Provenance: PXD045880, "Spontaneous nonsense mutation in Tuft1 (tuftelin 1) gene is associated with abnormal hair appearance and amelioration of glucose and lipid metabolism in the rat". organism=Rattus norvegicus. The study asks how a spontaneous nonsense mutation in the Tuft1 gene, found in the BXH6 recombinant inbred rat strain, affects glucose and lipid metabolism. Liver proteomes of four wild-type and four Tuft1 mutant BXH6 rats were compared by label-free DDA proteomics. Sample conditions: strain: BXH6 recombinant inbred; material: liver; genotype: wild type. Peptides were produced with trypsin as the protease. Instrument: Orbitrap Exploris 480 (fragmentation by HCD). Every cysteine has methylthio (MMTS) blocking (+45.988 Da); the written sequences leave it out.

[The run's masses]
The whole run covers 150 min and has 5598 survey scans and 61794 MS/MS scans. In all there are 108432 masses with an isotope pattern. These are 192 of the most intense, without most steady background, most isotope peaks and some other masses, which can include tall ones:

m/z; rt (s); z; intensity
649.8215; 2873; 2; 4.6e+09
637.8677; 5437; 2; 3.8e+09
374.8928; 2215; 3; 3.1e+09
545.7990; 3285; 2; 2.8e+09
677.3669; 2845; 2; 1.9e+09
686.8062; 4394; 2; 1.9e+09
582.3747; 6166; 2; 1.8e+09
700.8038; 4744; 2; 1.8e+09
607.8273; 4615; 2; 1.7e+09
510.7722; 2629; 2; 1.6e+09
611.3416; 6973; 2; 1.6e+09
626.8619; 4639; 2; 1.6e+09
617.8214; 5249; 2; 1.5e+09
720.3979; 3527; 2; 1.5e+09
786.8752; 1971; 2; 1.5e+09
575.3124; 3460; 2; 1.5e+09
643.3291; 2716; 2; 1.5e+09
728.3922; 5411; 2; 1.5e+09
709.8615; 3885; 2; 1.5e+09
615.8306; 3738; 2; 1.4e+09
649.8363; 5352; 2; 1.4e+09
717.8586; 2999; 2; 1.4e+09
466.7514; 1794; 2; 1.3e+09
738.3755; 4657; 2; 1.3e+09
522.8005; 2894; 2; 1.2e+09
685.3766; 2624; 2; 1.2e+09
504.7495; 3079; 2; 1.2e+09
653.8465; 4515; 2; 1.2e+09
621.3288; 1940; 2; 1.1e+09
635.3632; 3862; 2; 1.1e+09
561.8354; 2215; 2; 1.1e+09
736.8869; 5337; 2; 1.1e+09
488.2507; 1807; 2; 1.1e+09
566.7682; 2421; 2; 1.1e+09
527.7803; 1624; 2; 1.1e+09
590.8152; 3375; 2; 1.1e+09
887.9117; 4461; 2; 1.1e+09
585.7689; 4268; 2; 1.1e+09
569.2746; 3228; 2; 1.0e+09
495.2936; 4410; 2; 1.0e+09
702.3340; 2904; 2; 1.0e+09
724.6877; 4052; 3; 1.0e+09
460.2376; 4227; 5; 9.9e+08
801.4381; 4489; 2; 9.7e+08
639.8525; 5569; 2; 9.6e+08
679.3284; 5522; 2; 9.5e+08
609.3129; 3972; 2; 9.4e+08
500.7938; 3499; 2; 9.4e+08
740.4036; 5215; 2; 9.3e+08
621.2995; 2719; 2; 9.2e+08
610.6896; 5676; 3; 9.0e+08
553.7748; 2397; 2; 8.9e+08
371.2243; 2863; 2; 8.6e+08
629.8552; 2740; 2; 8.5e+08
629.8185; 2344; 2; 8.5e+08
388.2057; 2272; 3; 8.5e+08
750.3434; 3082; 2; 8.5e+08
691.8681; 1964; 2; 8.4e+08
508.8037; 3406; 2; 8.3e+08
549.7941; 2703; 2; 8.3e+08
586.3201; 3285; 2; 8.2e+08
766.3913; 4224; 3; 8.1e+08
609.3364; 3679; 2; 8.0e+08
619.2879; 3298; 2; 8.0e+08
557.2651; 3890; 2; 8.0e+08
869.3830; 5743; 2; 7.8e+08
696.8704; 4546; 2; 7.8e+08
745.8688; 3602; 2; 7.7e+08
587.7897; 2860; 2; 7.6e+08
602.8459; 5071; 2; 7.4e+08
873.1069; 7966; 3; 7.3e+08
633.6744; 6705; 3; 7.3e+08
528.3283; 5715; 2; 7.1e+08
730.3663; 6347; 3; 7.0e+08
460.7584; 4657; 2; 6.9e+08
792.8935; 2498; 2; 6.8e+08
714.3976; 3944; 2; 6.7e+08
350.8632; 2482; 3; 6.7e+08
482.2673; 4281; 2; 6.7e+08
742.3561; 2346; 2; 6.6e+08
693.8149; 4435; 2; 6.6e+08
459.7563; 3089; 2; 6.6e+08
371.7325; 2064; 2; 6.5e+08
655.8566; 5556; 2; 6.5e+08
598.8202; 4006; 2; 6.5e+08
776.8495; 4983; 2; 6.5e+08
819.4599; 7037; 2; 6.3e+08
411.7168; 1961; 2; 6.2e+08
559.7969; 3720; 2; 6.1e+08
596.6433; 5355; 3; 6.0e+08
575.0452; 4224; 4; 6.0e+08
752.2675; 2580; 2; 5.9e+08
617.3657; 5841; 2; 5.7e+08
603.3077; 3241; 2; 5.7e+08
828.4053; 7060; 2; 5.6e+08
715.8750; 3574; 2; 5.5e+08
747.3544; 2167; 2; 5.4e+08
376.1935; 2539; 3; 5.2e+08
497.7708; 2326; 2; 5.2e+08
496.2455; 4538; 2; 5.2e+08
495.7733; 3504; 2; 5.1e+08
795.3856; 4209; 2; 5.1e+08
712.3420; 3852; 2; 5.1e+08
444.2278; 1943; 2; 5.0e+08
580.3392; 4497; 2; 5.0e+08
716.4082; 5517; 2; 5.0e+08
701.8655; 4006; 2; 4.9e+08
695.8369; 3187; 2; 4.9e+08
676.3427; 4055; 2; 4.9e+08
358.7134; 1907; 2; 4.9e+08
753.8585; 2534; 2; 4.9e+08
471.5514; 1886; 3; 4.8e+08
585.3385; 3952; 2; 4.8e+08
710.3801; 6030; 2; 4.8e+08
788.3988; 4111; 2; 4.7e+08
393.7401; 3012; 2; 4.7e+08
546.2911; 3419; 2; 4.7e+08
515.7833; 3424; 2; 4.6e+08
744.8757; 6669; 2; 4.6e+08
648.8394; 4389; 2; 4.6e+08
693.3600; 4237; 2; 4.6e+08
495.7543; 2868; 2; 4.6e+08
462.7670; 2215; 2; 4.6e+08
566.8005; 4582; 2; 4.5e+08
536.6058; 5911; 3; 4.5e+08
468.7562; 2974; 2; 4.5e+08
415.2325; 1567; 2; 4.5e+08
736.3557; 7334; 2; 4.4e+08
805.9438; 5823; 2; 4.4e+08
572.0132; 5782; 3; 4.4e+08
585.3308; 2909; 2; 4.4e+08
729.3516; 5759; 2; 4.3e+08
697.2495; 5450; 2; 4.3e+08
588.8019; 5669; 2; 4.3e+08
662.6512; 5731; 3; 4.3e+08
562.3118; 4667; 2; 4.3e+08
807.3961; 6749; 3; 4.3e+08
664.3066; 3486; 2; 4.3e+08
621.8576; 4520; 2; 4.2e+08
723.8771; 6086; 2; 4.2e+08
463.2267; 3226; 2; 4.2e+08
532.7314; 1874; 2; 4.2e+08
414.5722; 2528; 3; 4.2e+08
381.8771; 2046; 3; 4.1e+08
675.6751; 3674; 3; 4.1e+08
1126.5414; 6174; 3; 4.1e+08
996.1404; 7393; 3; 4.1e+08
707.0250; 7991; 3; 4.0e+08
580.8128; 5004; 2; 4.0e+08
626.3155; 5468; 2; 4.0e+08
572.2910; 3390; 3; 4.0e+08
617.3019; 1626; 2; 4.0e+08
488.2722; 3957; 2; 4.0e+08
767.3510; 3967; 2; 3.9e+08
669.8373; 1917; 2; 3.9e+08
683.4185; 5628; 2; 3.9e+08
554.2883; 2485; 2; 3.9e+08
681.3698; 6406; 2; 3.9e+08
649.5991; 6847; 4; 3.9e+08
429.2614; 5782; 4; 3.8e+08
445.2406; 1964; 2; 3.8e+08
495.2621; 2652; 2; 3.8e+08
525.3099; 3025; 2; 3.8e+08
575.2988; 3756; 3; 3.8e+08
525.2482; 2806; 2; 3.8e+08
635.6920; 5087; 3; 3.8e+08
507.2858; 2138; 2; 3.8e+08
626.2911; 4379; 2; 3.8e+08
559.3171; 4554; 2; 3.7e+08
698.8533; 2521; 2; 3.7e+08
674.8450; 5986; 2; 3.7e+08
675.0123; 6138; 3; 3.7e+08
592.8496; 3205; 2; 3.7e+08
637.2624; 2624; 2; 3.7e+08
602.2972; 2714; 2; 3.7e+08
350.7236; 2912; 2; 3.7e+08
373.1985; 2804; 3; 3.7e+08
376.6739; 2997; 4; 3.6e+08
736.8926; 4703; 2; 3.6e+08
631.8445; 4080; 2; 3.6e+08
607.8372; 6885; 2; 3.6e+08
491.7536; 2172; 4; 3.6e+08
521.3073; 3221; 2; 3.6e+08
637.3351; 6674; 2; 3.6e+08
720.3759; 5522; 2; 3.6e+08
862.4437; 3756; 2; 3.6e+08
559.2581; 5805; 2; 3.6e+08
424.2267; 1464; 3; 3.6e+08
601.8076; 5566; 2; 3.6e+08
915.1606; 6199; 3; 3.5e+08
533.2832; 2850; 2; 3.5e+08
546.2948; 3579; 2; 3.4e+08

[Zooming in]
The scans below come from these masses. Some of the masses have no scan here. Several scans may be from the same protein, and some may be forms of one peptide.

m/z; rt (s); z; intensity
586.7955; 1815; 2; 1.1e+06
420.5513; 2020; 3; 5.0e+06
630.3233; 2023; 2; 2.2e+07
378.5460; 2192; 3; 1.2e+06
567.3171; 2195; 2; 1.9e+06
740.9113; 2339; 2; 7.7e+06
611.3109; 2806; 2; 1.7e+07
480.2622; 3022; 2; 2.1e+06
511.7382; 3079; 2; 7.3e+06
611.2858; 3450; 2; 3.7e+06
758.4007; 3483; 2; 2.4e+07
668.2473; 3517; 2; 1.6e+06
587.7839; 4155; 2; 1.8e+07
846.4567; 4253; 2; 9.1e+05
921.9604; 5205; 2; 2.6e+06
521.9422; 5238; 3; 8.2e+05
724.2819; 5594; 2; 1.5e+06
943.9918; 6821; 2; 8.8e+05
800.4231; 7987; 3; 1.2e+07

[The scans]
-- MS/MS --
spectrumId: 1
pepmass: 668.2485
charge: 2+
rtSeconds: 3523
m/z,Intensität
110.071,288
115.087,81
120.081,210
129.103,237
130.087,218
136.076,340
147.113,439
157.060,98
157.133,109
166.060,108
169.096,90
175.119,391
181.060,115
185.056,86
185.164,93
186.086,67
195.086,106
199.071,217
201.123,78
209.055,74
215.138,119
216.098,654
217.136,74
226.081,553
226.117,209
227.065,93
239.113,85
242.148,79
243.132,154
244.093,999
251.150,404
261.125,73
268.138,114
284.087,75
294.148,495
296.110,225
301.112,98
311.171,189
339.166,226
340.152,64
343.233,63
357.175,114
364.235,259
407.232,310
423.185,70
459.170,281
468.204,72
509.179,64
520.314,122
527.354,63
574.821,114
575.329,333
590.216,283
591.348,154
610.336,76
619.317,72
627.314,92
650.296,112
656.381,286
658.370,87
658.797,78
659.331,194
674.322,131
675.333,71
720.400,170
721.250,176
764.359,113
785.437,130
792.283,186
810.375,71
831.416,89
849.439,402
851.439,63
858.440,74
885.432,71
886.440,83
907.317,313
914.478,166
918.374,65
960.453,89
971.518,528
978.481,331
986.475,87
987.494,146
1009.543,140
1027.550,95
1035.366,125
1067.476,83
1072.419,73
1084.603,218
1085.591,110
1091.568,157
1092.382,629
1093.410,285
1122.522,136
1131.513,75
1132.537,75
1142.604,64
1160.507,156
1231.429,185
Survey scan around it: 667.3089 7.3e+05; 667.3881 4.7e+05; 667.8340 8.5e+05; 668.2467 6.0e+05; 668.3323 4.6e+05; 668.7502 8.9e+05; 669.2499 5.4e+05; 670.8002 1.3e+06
Call: NEGQDAMMYCK (0.99)
Source protein: Neuroplastin (Nptn, P97546)
Peaks accounted for: y1-H2O 129.103, y1-NH3 130.087, imm Y 136.076, y1 147.113, a2 216.098, b2-H2O 226.081, b2-NH3 227.065, b2 244.093, b3-NH3 284.087, y2 296.110, b3 301.112, y3 459.170, y8-H2O^2+ 509.179, y4 590.216, y5 721.250, y6 792.283, y7 907.317, y8 1035.366, y9 1092.382
Probably co-isolated: ENLEEEAIIM[+15.9949]K/2 at m/z 667.83, with y2 294.148, b3 357.175, y3 407.232, y4 520.314, y5 591.348, y7 849.439, y8 978.481

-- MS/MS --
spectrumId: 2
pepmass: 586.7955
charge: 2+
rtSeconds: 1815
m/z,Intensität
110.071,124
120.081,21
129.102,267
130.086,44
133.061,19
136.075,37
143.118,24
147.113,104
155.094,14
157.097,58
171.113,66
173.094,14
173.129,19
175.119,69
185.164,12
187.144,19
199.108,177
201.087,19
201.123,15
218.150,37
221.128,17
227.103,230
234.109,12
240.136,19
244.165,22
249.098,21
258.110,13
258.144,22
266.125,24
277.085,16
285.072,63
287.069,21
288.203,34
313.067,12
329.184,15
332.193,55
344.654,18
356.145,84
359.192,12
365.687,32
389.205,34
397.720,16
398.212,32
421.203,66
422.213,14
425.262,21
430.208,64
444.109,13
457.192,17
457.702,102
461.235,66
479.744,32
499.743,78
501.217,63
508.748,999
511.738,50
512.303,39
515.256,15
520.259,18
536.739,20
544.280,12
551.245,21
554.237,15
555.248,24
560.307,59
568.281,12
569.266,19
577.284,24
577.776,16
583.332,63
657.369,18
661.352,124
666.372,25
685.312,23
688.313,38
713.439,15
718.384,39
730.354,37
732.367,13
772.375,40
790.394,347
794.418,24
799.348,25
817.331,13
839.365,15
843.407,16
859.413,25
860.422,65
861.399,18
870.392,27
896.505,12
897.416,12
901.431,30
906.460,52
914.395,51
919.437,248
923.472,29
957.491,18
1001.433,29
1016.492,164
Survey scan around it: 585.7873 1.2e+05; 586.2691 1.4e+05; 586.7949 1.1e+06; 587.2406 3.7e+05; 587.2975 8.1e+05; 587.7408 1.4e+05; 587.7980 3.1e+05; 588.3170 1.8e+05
Call: GVPEETVENAK (0.99)
Source protein: ATP-dependent RNA helicase (Ddx18, Q5XHY0)
Peaks accounted for: a2 129.102, y1-NH3 130.086, y1 147.113, b2 157.097, int PE-CO 199.108, y2-NH3 201.123, y2 218.150, int PE 227.103, y3 332.193, int PEE 356.145, int PEET 457.192, y4 461.235, y9-H2O^2+ 499.743, y9^2+ 508.748, y5 560.307, y6 661.352, y7 790.394, y8-H2O 901.431, y8 919.437, y9 1016.492
Probably co-isolated: VASPEHNCLR/2 at m/z 586.27, with b2 171.113, y1 175.119, b3 258.144, y2 288.203, y4 551.245, y7 914.395, y8 1001.433

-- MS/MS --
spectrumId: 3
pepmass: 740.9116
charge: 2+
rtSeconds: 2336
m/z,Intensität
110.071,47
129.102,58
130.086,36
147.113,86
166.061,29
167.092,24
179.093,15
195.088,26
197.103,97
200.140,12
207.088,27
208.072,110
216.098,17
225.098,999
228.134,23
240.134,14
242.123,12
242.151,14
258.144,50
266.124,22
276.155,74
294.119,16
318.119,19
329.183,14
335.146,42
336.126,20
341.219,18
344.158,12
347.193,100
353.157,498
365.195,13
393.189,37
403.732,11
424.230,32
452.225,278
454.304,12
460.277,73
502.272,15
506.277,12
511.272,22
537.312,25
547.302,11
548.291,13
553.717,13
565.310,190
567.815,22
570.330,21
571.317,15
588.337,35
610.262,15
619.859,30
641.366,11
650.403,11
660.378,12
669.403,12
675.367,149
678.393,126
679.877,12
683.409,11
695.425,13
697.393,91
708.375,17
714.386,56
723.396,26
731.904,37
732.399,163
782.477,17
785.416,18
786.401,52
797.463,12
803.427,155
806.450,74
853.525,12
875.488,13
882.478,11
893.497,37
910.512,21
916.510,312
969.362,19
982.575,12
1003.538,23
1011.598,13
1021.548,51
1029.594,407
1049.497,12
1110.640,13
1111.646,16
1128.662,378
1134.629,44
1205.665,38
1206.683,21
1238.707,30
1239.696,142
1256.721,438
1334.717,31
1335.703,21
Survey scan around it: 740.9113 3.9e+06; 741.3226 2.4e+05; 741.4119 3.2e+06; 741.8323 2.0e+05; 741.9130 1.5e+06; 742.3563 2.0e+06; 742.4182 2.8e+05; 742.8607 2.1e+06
Call: SHQVLLQSQLAEK (0.99)
Source protein: General vesicular transport factor p115 (Uso1, P41542)
Peaks accounted for: imm H 110.071, y1-H2O 129.102, y1-NH3 130.086, y1 147.113, a2 197.103, int QV-CO 200.140, b2-H2O 207.088, int QS 216.098, b2 225.098, int QV 228.134, int LQ 242.151, y2-H2O 258.144, int HQ 266.124, y2 276.155, y3-H2O 329.183, b3-H2O 335.146, int QVL 341.219, int QSQ 344.158, y3 347.193, b3 353.157, int HQV 365.195, b7^2+ 403.732, a4 424.230, b4 452.225, int QVLL 454.304, y4 460.277, b9-H2O^2+ 502.272, b9^2+ 511.272, a5 537.312, b5-H2O 547.302, b5 565.310, b10^2+ 567.815, y5-H2O 570.330, y5 588.337, y11-H2O^2+ 619.859, a6 650.403, b6-H2O 660.378, y6 675.367, b6 678.393, y12^2+ 697.393, precursor-H2O^2+ 731.904, precursor-NH3^2+ 732.399, y7-H2O 785.416, y7-NH3 786.401, y7 803.427, b7 806.450, y8 916.510, b9-H2O 1003.538, b9 1021.548, y9 1029.594, y10-NH3 1111.646, y10 1128.662, b10 1134.629, b11 1205.665, y11-H2O 1238.707, y11-NH3 1239.696, y11 1256.721, b12 1334.717

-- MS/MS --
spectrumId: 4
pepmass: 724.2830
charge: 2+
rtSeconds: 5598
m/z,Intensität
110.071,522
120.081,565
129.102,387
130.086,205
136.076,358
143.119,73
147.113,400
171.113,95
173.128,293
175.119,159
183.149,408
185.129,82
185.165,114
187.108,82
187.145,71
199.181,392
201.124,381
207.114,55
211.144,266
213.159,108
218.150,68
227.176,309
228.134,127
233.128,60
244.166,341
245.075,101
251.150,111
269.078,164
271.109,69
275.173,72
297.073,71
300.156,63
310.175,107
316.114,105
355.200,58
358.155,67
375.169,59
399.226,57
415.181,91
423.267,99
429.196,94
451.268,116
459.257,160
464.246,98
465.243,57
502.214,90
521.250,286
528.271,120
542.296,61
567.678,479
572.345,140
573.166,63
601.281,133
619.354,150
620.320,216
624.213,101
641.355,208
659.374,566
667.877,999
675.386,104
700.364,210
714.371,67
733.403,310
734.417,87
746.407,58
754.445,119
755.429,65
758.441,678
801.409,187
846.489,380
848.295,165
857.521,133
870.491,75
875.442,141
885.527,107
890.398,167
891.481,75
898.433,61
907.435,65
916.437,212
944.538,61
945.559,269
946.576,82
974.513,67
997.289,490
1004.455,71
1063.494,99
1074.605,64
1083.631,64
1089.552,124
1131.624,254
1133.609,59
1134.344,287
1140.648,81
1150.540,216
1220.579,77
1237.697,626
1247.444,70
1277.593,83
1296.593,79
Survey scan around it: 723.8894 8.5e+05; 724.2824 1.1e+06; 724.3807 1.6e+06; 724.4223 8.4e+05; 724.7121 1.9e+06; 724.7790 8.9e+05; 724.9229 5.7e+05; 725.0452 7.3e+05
Call: SLLHCFQCCGAK (0.99)
Source protein: Long-chain fatty acid transport protein 2 (Slc27a2, P97524)
Peaks accounted for: imm H 110.071, imm F 120.081, y1-H2O 129.102, y1-NH3 130.086, y1 147.113, a2 173.128, b2 201.124, y2 218.150, y3 275.173, b7-H2O^2+ 429.196, b4 451.268, y9^2+ 567.678, y5 573.166, y10^2+ 624.213, y7 848.295, y8 997.289, y9 1134.344, y10 1247.444

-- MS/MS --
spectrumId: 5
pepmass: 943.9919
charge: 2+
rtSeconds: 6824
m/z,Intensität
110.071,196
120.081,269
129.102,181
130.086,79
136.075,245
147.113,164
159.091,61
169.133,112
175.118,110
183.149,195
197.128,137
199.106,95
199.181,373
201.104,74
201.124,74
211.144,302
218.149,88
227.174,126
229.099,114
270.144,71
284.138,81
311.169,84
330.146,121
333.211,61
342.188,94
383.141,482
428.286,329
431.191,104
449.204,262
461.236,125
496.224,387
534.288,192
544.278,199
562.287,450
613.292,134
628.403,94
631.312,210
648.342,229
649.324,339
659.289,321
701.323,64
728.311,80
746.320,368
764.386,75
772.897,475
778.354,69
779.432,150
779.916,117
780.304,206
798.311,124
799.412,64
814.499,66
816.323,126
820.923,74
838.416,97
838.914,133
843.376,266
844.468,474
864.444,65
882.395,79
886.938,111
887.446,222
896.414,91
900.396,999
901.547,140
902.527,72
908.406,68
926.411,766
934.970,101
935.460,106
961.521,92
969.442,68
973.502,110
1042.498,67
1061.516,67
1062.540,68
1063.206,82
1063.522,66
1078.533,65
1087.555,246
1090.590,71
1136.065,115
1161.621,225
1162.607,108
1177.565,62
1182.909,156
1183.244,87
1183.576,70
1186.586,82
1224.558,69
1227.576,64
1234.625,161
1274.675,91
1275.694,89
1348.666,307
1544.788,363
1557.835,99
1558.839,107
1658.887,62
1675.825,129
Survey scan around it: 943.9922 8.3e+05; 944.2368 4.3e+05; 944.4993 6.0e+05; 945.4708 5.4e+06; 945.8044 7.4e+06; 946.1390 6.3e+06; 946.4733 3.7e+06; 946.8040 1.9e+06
Call: IPMPVNFNEPLSMLQR selected as M+1 (0.90)
Peaks accounted for: imm F 120.081, y1 175.118, a2 183.149, b2 211.144, int PVN 311.169, b3 342.188, y9^2+ 544.278, int PVNFNE 701.323, y13-NH3^2+ 764.386, y13^2+ 772.897, b7 799.412, y14^2+ 838.416, y14^2+ isotope 838.914, y7 844.468, y15^2+ 886.938, y15^2+ isotope 887.446, precursor-NH3^2+ 934.970, y8 973.502, b9 1042.498, y9 1087.555, y10 1234.625, y11 1348.666, y13 1544.788, y14 1675.825

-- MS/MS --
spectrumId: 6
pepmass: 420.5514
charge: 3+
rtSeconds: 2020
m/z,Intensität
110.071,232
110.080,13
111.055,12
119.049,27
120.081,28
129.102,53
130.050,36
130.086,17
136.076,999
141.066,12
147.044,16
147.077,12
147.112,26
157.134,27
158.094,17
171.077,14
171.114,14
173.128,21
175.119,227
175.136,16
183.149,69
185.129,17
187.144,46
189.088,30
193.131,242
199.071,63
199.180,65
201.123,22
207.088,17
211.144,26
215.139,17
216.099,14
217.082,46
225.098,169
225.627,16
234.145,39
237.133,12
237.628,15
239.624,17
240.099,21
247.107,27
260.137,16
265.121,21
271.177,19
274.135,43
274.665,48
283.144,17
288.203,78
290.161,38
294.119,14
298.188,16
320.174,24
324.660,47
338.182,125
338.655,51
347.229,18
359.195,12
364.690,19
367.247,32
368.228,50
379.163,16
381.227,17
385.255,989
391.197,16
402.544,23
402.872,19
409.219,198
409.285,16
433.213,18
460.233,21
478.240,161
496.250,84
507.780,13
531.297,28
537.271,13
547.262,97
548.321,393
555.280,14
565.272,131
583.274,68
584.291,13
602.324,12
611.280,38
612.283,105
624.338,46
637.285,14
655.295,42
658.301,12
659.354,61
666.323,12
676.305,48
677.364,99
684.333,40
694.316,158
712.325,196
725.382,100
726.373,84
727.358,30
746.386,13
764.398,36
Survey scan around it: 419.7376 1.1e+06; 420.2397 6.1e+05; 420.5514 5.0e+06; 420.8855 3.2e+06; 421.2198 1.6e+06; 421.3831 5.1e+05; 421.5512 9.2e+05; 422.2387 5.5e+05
Call: HSLASSEYPIR (0.99)
Source protein: Galactokinase (Galk1, A0A8I6ARU6)
Peaks accounted for: imm H 110.071, imm Y 136.076, int LA-CO 157.134, y1-NH3 158.094, int SL-CO 173.128, y1 175.119, int PI-CO 183.149, int LA 185.129, int SE-CO 189.088, y3^2+ 193.131, int SE-H2O 199.071, int SL 201.123, b2-H2O 207.088, int PI 211.144, int SE 217.082, b2 225.098, b5-H2O^2+ 239.624, y2-NH3 271.177, y4^2+ 274.665, b6-H2O^2+ 283.144, y2 288.203, b3-H2O 320.174, b3 338.182, int SLAS 359.195, y3-H2O 367.247, y3-NH3 368.228, a4 381.227, y3 385.255, b4 409.219, b5-H2O 478.240, b5 496.250, y4-NH3 531.297, y4 548.321, b6-H2O 565.272, y5-H2O 659.354, y5 677.364, a7 684.333, b7-H2O 694.316, b7 712.325, y6-H2O 746.386, y6 764.398

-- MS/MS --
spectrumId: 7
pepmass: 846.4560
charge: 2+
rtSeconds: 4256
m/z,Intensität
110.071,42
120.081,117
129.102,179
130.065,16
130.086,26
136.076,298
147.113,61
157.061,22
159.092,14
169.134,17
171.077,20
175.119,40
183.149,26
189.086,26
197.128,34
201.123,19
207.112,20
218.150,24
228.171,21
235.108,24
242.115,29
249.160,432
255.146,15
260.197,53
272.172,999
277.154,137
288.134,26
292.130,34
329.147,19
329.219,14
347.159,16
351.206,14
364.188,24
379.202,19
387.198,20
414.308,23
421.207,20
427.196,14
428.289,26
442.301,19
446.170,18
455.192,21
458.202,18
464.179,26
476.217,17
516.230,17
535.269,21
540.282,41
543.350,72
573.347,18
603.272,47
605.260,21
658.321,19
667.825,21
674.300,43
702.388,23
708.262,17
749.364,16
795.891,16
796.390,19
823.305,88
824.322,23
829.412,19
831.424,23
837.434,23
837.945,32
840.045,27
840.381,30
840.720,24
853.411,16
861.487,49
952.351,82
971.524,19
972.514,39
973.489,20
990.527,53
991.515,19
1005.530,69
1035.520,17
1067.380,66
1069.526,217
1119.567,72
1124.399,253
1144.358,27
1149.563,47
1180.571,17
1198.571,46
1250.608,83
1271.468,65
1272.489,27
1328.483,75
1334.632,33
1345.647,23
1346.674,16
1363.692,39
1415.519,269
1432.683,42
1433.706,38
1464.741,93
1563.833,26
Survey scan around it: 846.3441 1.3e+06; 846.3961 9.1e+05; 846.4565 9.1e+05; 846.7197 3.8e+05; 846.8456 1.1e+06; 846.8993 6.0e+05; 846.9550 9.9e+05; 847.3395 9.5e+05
Call: KVTLMEEGFNPSVIK (0.99)
Source protein: Long-chain fatty acid transport protein 2 (Slc27a2, P97524)
Peaks accounted for: imm F 120.081, y1-H2O 129.102, y1-NH3 130.086, y1 147.113, b2 228.171, y2 260.197, b3 329.219, a4 414.308, y4-H2O 428.289, b4 442.301, y5 543.350, b5 573.347, b12-H2O^2+ 658.321, b6 702.388, b7 831.424, precursor-NH3^2+ 837.945, y8 861.487, y9-H2O 972.514, y9 990.527, b9 1035.520, y10 1119.567, b10 1149.563, y11 1250.608, y12-NH3 1346.674, y12 1363.692, y13 1464.741

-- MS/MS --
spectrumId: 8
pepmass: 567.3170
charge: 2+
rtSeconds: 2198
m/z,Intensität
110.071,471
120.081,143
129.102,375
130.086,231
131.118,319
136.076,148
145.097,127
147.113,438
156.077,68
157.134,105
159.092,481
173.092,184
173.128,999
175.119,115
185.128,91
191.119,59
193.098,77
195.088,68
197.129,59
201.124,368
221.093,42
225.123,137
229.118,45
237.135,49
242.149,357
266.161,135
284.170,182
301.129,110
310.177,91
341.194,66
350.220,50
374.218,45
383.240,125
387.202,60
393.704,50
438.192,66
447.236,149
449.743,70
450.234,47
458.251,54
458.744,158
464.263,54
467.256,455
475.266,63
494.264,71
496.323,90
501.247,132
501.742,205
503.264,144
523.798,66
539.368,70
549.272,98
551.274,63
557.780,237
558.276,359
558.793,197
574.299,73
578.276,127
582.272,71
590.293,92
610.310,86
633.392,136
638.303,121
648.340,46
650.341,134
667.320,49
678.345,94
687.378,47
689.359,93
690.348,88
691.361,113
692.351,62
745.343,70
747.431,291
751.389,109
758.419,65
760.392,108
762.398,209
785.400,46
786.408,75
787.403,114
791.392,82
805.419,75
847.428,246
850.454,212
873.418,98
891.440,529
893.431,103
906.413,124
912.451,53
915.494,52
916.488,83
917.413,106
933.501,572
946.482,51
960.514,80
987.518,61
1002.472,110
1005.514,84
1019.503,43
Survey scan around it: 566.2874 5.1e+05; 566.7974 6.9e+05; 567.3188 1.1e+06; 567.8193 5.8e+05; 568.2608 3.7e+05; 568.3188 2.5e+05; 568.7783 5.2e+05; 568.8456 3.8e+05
Call: SIWNHIVHK (0.99)
Source protein: Acyl-CoA 6-desaturase (Fads2, Q9Z122)
Peaks accounted for: imm H 110.071, y1-H2O 129.102, y1-NH3 130.086, y1 147.113, imm W 159.092, a2 173.128, b2 201.124, int VH 237.135, y2-H2O 266.161, y2 284.170, int WN 301.129, int HIV 350.220, y6^2+ 374.218, y3 383.240, b3 387.202, y7-NH3^2+ 458.744, int NHIV 464.263, y7^2+ 467.256, b8^2+ 494.264, y4 496.323, b4 501.247, y8^2+ 523.798, int IWNH 551.274, precursor-NH3^2+ 558.793, a5 610.310, y5 633.392, b5 638.303, y6 747.431, b6 751.389, b7 850.454, y7-NH3 916.488, y7 933.501, b8 987.518

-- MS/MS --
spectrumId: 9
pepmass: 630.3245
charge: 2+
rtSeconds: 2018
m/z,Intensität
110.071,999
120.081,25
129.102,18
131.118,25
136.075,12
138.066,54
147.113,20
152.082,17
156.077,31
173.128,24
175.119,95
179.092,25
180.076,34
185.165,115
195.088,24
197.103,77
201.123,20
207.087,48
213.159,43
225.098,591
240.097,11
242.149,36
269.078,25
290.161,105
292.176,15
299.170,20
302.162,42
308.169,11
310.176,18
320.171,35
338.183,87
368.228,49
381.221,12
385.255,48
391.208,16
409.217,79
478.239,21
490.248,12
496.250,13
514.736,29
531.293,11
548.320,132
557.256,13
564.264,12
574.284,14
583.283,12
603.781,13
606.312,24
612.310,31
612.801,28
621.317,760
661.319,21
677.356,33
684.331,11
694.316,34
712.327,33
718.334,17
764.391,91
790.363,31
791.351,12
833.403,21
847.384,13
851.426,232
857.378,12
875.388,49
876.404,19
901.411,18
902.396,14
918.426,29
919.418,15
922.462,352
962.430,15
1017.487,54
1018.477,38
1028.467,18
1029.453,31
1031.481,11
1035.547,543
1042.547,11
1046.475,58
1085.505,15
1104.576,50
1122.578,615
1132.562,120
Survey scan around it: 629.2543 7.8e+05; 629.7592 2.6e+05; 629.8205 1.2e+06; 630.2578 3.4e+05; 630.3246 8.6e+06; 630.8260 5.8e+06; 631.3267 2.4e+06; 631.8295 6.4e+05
Same neutral mass as scan 6, at another charge and at about the same time. The peaks in common include scan 6's b4, b5, b7, y1, y3, y4, y5 and y6.
Call: HSLASSEYPIR (0.99)
Source protein: Galactokinase (Galk1, A0A8I6ARU6)
Peaks accounted for: imm H 110.071, imm Y 136.075, int SL-CO 173.128, y1 175.119, a2 197.103, int SL 201.123, b2-H2O 207.087, b2 225.098, b3-H2O 320.171, b3 338.183, y3-NH3 368.228, y3 385.255, b4-H2O 391.208, b4 409.217, b5-H2O 478.239, b5 496.250, y4-NH3 531.293, y4 548.320, b6 583.283, precursor-H2O^2+ 621.317, y5 677.356, a7 684.331, b7-H2O 694.316, b7 712.327, y6 764.391, y7 851.426, b8-H2O 857.378, b8 875.388, y8 922.462, y9 1035.547, y10-H2O 1104.576, y10 1122.578

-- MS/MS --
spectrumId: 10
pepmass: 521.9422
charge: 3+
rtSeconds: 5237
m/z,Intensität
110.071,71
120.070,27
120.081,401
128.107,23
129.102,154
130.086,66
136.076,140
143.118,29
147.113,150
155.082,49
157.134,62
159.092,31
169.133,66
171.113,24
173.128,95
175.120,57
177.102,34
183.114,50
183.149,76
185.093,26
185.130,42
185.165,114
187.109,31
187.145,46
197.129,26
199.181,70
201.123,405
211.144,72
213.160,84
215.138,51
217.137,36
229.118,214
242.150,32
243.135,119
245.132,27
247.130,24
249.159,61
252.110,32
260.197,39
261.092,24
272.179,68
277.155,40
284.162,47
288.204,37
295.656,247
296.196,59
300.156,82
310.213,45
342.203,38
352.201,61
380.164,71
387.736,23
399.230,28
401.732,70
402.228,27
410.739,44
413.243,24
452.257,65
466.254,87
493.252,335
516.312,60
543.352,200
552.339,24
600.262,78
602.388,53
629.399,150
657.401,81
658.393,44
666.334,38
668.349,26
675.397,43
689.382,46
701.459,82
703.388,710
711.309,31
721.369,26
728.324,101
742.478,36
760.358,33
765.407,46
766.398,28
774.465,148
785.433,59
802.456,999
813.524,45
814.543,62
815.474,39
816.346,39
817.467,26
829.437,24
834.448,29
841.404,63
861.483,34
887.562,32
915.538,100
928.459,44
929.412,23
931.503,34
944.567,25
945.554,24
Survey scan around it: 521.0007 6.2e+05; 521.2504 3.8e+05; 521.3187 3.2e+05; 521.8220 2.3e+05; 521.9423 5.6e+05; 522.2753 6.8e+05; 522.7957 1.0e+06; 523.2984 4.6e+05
Against scan 7, the neutral mass is about 128.09 Da lighter. The peaks in common include that scan's y1, y2, y5 and y8. Shifted by that mass: that scan's b3 to 201.123 (b2 here).
Call: VTLMEEGFNPSVIK (0.99)
Source protein: Long-chain fatty acid transport protein 2 (Slc27a2, P97524)
Peaks accounted for: imm F 120.081, y1-H2O 129.102, y1-NH3 130.086, y1 147.113, a2 173.128, b2-H2O 183.114, b2 201.123, y4-NH3^2+ 215.138, y2 260.197, y5^2+ 272.179, int PSV 284.162, b3-H2O 296.196, y5 543.352, y6 657.401, b7 760.358, y8 861.483

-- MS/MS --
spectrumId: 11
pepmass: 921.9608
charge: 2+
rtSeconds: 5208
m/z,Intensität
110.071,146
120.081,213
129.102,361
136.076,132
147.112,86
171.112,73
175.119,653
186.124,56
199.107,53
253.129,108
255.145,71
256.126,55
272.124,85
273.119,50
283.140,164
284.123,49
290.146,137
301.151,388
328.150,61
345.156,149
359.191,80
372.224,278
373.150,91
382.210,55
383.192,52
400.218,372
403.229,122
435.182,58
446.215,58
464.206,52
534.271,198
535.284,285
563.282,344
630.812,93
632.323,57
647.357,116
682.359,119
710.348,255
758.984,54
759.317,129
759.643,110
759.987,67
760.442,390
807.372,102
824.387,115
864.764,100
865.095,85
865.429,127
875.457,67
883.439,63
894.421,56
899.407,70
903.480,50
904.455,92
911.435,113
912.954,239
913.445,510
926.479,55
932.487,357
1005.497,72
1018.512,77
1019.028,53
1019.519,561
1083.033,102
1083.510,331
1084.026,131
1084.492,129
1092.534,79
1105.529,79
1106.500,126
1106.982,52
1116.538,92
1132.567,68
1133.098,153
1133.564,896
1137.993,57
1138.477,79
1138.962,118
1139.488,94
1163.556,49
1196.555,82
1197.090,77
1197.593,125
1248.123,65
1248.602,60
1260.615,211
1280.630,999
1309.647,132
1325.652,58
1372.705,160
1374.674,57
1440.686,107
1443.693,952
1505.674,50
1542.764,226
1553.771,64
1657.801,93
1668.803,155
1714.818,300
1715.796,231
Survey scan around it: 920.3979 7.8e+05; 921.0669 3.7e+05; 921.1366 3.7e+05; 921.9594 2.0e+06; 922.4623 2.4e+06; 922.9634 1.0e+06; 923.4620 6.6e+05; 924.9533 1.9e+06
Call: KGDVYFNSGDLLMIDR (0.99)
Source protein: Long-chain fatty acid transport protein 2 (Slc27a2, P97524)
Peaks accounted for: imm F 120.081, imm Y 136.076, y1 175.119, b2 186.124, int GDV 272.124, y2-NH3 273.119, b3-H2O 283.140, b3-NH3 284.123, y2 290.146, b3 301.151, a4 372.224, b4-H2O 382.210, b4-NH3 383.192, b4 400.218, y3 403.229, y4 534.271, a5 535.284, b5 563.282, y5 647.357, a6 682.359, b6 710.348, y6 760.442, b7-NH3 807.372, b7 824.387, y7 875.457, b8 911.435, precursor-H2O^2+ 912.954, precursor-NH3^2+ 913.445, y8 932.487, y9 1019.519, y10-NH3 1116.538, y10 1133.564, b11 1196.555, y11 1280.630, b12 1309.647, b13 1440.686, y12 1443.693, y13 1542.764, b14 1553.771, y14 1657.801, b15 1668.803, y15 1714.818

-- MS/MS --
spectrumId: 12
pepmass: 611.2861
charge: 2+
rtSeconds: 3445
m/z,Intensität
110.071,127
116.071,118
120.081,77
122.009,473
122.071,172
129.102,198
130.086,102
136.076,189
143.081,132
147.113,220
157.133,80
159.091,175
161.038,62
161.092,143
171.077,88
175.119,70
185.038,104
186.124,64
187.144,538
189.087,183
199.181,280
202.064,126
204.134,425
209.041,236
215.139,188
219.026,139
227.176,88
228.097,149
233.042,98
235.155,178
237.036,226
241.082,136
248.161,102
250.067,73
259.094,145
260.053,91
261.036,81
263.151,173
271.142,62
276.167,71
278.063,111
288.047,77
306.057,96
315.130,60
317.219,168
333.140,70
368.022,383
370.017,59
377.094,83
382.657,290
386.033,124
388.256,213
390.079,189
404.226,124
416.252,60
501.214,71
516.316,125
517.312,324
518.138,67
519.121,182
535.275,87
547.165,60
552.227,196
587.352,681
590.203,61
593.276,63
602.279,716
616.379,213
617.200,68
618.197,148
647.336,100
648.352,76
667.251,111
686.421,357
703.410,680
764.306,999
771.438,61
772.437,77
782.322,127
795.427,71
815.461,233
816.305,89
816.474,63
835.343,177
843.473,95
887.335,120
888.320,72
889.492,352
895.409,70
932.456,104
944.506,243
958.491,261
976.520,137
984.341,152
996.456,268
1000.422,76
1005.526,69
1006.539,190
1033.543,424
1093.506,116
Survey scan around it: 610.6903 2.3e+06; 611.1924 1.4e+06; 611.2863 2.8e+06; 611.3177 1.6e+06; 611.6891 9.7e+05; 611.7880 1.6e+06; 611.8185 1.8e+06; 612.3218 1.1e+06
Call: QCEEVAQALGK (0.99)
Source protein: Galactokinase (Galk1, A0A8I6ARU6)
Peaks accounted for: y1-H2O 129.102, y1-NH3 130.086, y1 147.113, y2-H2O 186.124, y2 204.134, a2 250.067, b2-H2O 260.053, b2-NH3 261.036, int AQA 271.142, b2 278.063, y3 317.219, y4 388.256, b3-NH3 390.079, y5 516.316, b4-H2O 518.138, b4-NH3 519.121, y6 587.352, precursor-H2O^2+ 602.279, b5-H2O 617.200, y7 686.421, y8 815.461, b7-H2O 816.305, b8-H2O 887.335, b8-NH3 888.320, y9 944.506, b9-H2O 1000.422, y10 1093.506
Probably co-isolated: STGSWSVLQTR/2 at m/z 611.32, with y1 175.119, b2 189.087, y2 276.167, b4 333.140, y3 404.226, y4 517.312, y5 616.379, y6 703.410, y7 889.492, y8 976.520, y9 1033.543

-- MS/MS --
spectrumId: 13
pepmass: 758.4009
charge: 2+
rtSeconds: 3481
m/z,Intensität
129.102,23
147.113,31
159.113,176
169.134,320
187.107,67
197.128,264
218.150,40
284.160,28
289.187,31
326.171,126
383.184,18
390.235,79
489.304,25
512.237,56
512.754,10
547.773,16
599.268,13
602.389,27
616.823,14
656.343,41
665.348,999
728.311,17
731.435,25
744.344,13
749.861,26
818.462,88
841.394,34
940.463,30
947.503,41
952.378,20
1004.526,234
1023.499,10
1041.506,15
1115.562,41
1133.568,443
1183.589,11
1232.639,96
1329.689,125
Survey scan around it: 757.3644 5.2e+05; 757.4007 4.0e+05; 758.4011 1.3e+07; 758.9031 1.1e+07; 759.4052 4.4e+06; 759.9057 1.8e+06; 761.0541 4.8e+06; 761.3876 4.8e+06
Call: SVPVEGESELVTAAK (0.99)
Source protein: General vesicular transport factor p115 (Uso1, P41542)
Peaks accounted for: y1-H2O 129.102, y1 147.113, a2 159.113, int VP-CO 169.134, b2 187.107, int VP 197.128, y2 218.150, b3 284.160, y3 289.187, int PVE 326.171, y4 390.235, y5 489.304, int PVEGE 512.237, int PVEGES 599.268, y6 602.389, y12^2+ 616.823, y13-H2O^2+ 656.343, y13^2+ 665.348, y7 731.435, y8 818.462, y9 947.503, y10 1004.526, y11-H2O 1115.562, y11 1133.568, y12 1232.639, y13 1329.689

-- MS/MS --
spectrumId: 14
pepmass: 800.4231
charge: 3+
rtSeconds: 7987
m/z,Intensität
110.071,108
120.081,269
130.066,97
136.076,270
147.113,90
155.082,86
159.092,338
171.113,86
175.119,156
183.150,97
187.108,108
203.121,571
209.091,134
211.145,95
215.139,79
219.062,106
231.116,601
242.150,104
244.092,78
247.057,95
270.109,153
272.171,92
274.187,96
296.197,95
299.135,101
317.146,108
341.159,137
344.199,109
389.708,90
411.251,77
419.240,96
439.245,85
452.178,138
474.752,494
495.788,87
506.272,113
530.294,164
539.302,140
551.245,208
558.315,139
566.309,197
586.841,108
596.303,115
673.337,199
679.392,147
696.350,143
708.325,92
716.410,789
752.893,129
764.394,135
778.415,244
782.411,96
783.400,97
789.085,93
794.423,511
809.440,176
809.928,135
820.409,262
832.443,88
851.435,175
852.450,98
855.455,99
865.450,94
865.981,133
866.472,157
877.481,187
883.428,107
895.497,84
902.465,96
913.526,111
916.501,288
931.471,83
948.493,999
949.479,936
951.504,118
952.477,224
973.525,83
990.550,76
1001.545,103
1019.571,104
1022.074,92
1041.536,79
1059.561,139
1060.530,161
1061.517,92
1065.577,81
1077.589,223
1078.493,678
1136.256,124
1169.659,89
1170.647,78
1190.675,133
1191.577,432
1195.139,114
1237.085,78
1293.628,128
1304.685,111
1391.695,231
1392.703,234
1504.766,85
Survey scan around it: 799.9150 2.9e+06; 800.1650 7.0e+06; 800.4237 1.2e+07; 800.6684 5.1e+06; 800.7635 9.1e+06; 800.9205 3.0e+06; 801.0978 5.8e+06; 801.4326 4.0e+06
Call: QPENVTLLLSLLEEFDFHVR (0.99)
Source protein: General vesicular transport factor p115 (Uso1, P41542)
Peaks accounted for: imm H 110.071, imm F 120.081, y1 175.119, b2-NH3 209.091, y2 274.187, y3 411.251, b4-NH3 452.178, b5-NH3 551.245, y4 558.315, y5 673.337, y11^2+ 696.350, y12^2+ 752.893, b7-H2O 764.394, b7 782.411, precursor-H2O^3+ 794.423, y13^2+ 809.440, y6 820.409, y14^2+ 865.981, b8-H2O 877.481, b8 895.497, y15^2+ 916.501, b9-H2O 990.550, b10-H2O 1077.589, y8 1078.493, b11-H2O 1190.675, y9 1191.577, y11 1391.695, y11 isotope 1392.703, y12 1504.766

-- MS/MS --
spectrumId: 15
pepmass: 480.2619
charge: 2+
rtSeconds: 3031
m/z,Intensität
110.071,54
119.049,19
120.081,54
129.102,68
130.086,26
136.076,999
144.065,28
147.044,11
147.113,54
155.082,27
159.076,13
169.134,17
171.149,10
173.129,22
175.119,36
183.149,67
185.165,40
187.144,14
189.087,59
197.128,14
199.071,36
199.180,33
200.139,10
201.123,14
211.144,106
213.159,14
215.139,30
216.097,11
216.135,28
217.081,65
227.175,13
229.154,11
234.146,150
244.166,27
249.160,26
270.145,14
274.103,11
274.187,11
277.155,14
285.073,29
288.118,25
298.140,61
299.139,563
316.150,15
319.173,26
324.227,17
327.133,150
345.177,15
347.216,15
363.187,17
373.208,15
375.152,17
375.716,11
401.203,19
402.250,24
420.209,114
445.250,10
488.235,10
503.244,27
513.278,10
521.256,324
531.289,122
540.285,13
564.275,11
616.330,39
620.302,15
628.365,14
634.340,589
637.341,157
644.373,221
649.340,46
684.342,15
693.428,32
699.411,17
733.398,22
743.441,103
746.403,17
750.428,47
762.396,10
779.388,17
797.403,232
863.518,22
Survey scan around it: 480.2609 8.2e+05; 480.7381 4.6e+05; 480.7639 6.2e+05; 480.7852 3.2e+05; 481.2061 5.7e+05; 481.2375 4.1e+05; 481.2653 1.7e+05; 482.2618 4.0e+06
Call: DTVIENLR (0.90)
Source protein: General vesicular transport factor p115 (Uso1, P41542)
Peaks accounted for: y1 175.119, a2 189.087, b2-H2O 199.071, b2 217.081, b3-H2O 298.140, b3 316.150, y3 402.250, y4-H2O 513.278, y4 531.289, y5 644.373, y6 743.441

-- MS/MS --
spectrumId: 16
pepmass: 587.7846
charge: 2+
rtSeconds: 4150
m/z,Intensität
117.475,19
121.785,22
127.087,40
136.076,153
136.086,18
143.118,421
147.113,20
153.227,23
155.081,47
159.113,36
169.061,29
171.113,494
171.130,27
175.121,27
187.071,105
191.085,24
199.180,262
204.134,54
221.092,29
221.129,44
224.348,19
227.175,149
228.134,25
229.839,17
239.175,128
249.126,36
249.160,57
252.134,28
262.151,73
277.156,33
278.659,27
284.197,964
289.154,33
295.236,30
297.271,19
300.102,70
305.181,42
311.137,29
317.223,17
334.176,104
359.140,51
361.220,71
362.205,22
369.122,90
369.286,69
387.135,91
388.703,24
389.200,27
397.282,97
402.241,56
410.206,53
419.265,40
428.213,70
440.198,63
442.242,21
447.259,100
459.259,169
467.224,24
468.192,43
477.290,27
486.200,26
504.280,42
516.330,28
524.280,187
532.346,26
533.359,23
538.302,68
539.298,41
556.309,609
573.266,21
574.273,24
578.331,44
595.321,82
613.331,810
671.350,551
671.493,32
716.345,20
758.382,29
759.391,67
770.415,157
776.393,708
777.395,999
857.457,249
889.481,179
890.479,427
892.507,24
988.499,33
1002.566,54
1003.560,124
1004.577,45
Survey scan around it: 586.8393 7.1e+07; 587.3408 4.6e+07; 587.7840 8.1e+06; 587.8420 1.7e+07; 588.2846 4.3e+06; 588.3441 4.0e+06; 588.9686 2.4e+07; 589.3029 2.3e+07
Call: EGMSVFYVSR (0.99)
Source protein: a variant or close relative of Long-chain fatty acid transport protein 2 (Slc27a2, P97524)
Peaks accounted for: imm Y 136.076, b2-H2O 169.061, y1 175.121, b2 187.071, y2 262.151, b3-H2O 300.102, y3 361.220, b4-H2O 387.135, b5-H2O 486.200, y4 524.280, y5 671.350, y6 770.415, y7 857.457, y8 988.499

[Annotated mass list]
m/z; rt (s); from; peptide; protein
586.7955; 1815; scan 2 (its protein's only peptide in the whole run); GVPEETVENAK; Ddx18 (rests on one peptide)
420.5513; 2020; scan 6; HSLASSEYPIR; Galk1
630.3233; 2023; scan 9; HSLASSEYPIR; Galk1
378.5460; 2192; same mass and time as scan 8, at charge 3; SIWNHIVHK; Fads2
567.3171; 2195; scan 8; SIWNHIVHK; Fads2
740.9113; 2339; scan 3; SHQVLLQSQLAEK; Uso1
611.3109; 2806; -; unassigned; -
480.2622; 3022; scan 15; DTVIENLR; Uso1
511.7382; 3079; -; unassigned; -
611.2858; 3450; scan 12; QCEEVAQALGK; Galk1
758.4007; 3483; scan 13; SVPVEGESELVTAAK; Uso1
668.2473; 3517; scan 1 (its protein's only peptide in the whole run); NEGQDAMMYCK; Nptn (rests on one peptide)
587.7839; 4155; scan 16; EGMSVFYVSR; a variant or close relative of Slc27a2
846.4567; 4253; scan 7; KVTLMEEGFNPSVIK; Slc27a2
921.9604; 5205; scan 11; KGDVYFNSGDLLMIDR; Slc27a2
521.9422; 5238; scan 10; VTLMEEGFNPSVIK; Slc27a2
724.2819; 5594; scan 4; SLLHCFQCCGAK; Slc27a2
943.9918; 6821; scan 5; IPMPVNFNEPLSMLQR selected as M+1; -
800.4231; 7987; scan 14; QPENVTLLLSLLEEFDFHVR; Uso1

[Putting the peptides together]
- Scans 3, 13, 14 and 15: 4 peptides of General vesicular transport factor p115 (Uso1, P41542). These scans cover residues 120-139, 744-764 and 828-842 of its 959 residues.
- Scans 4, 7, 10, 11 and 16: 5 peptides of Long-chain fatty acid transport protein 2 (Slc27a2, P97524) or of its close relatives.
- Scans 6, 9 and 12: 2 peptides of Galactokinase (Galk1, A0A8I6ARU6). These scans cover residues 229-239 and 242-252 of its 441 residues.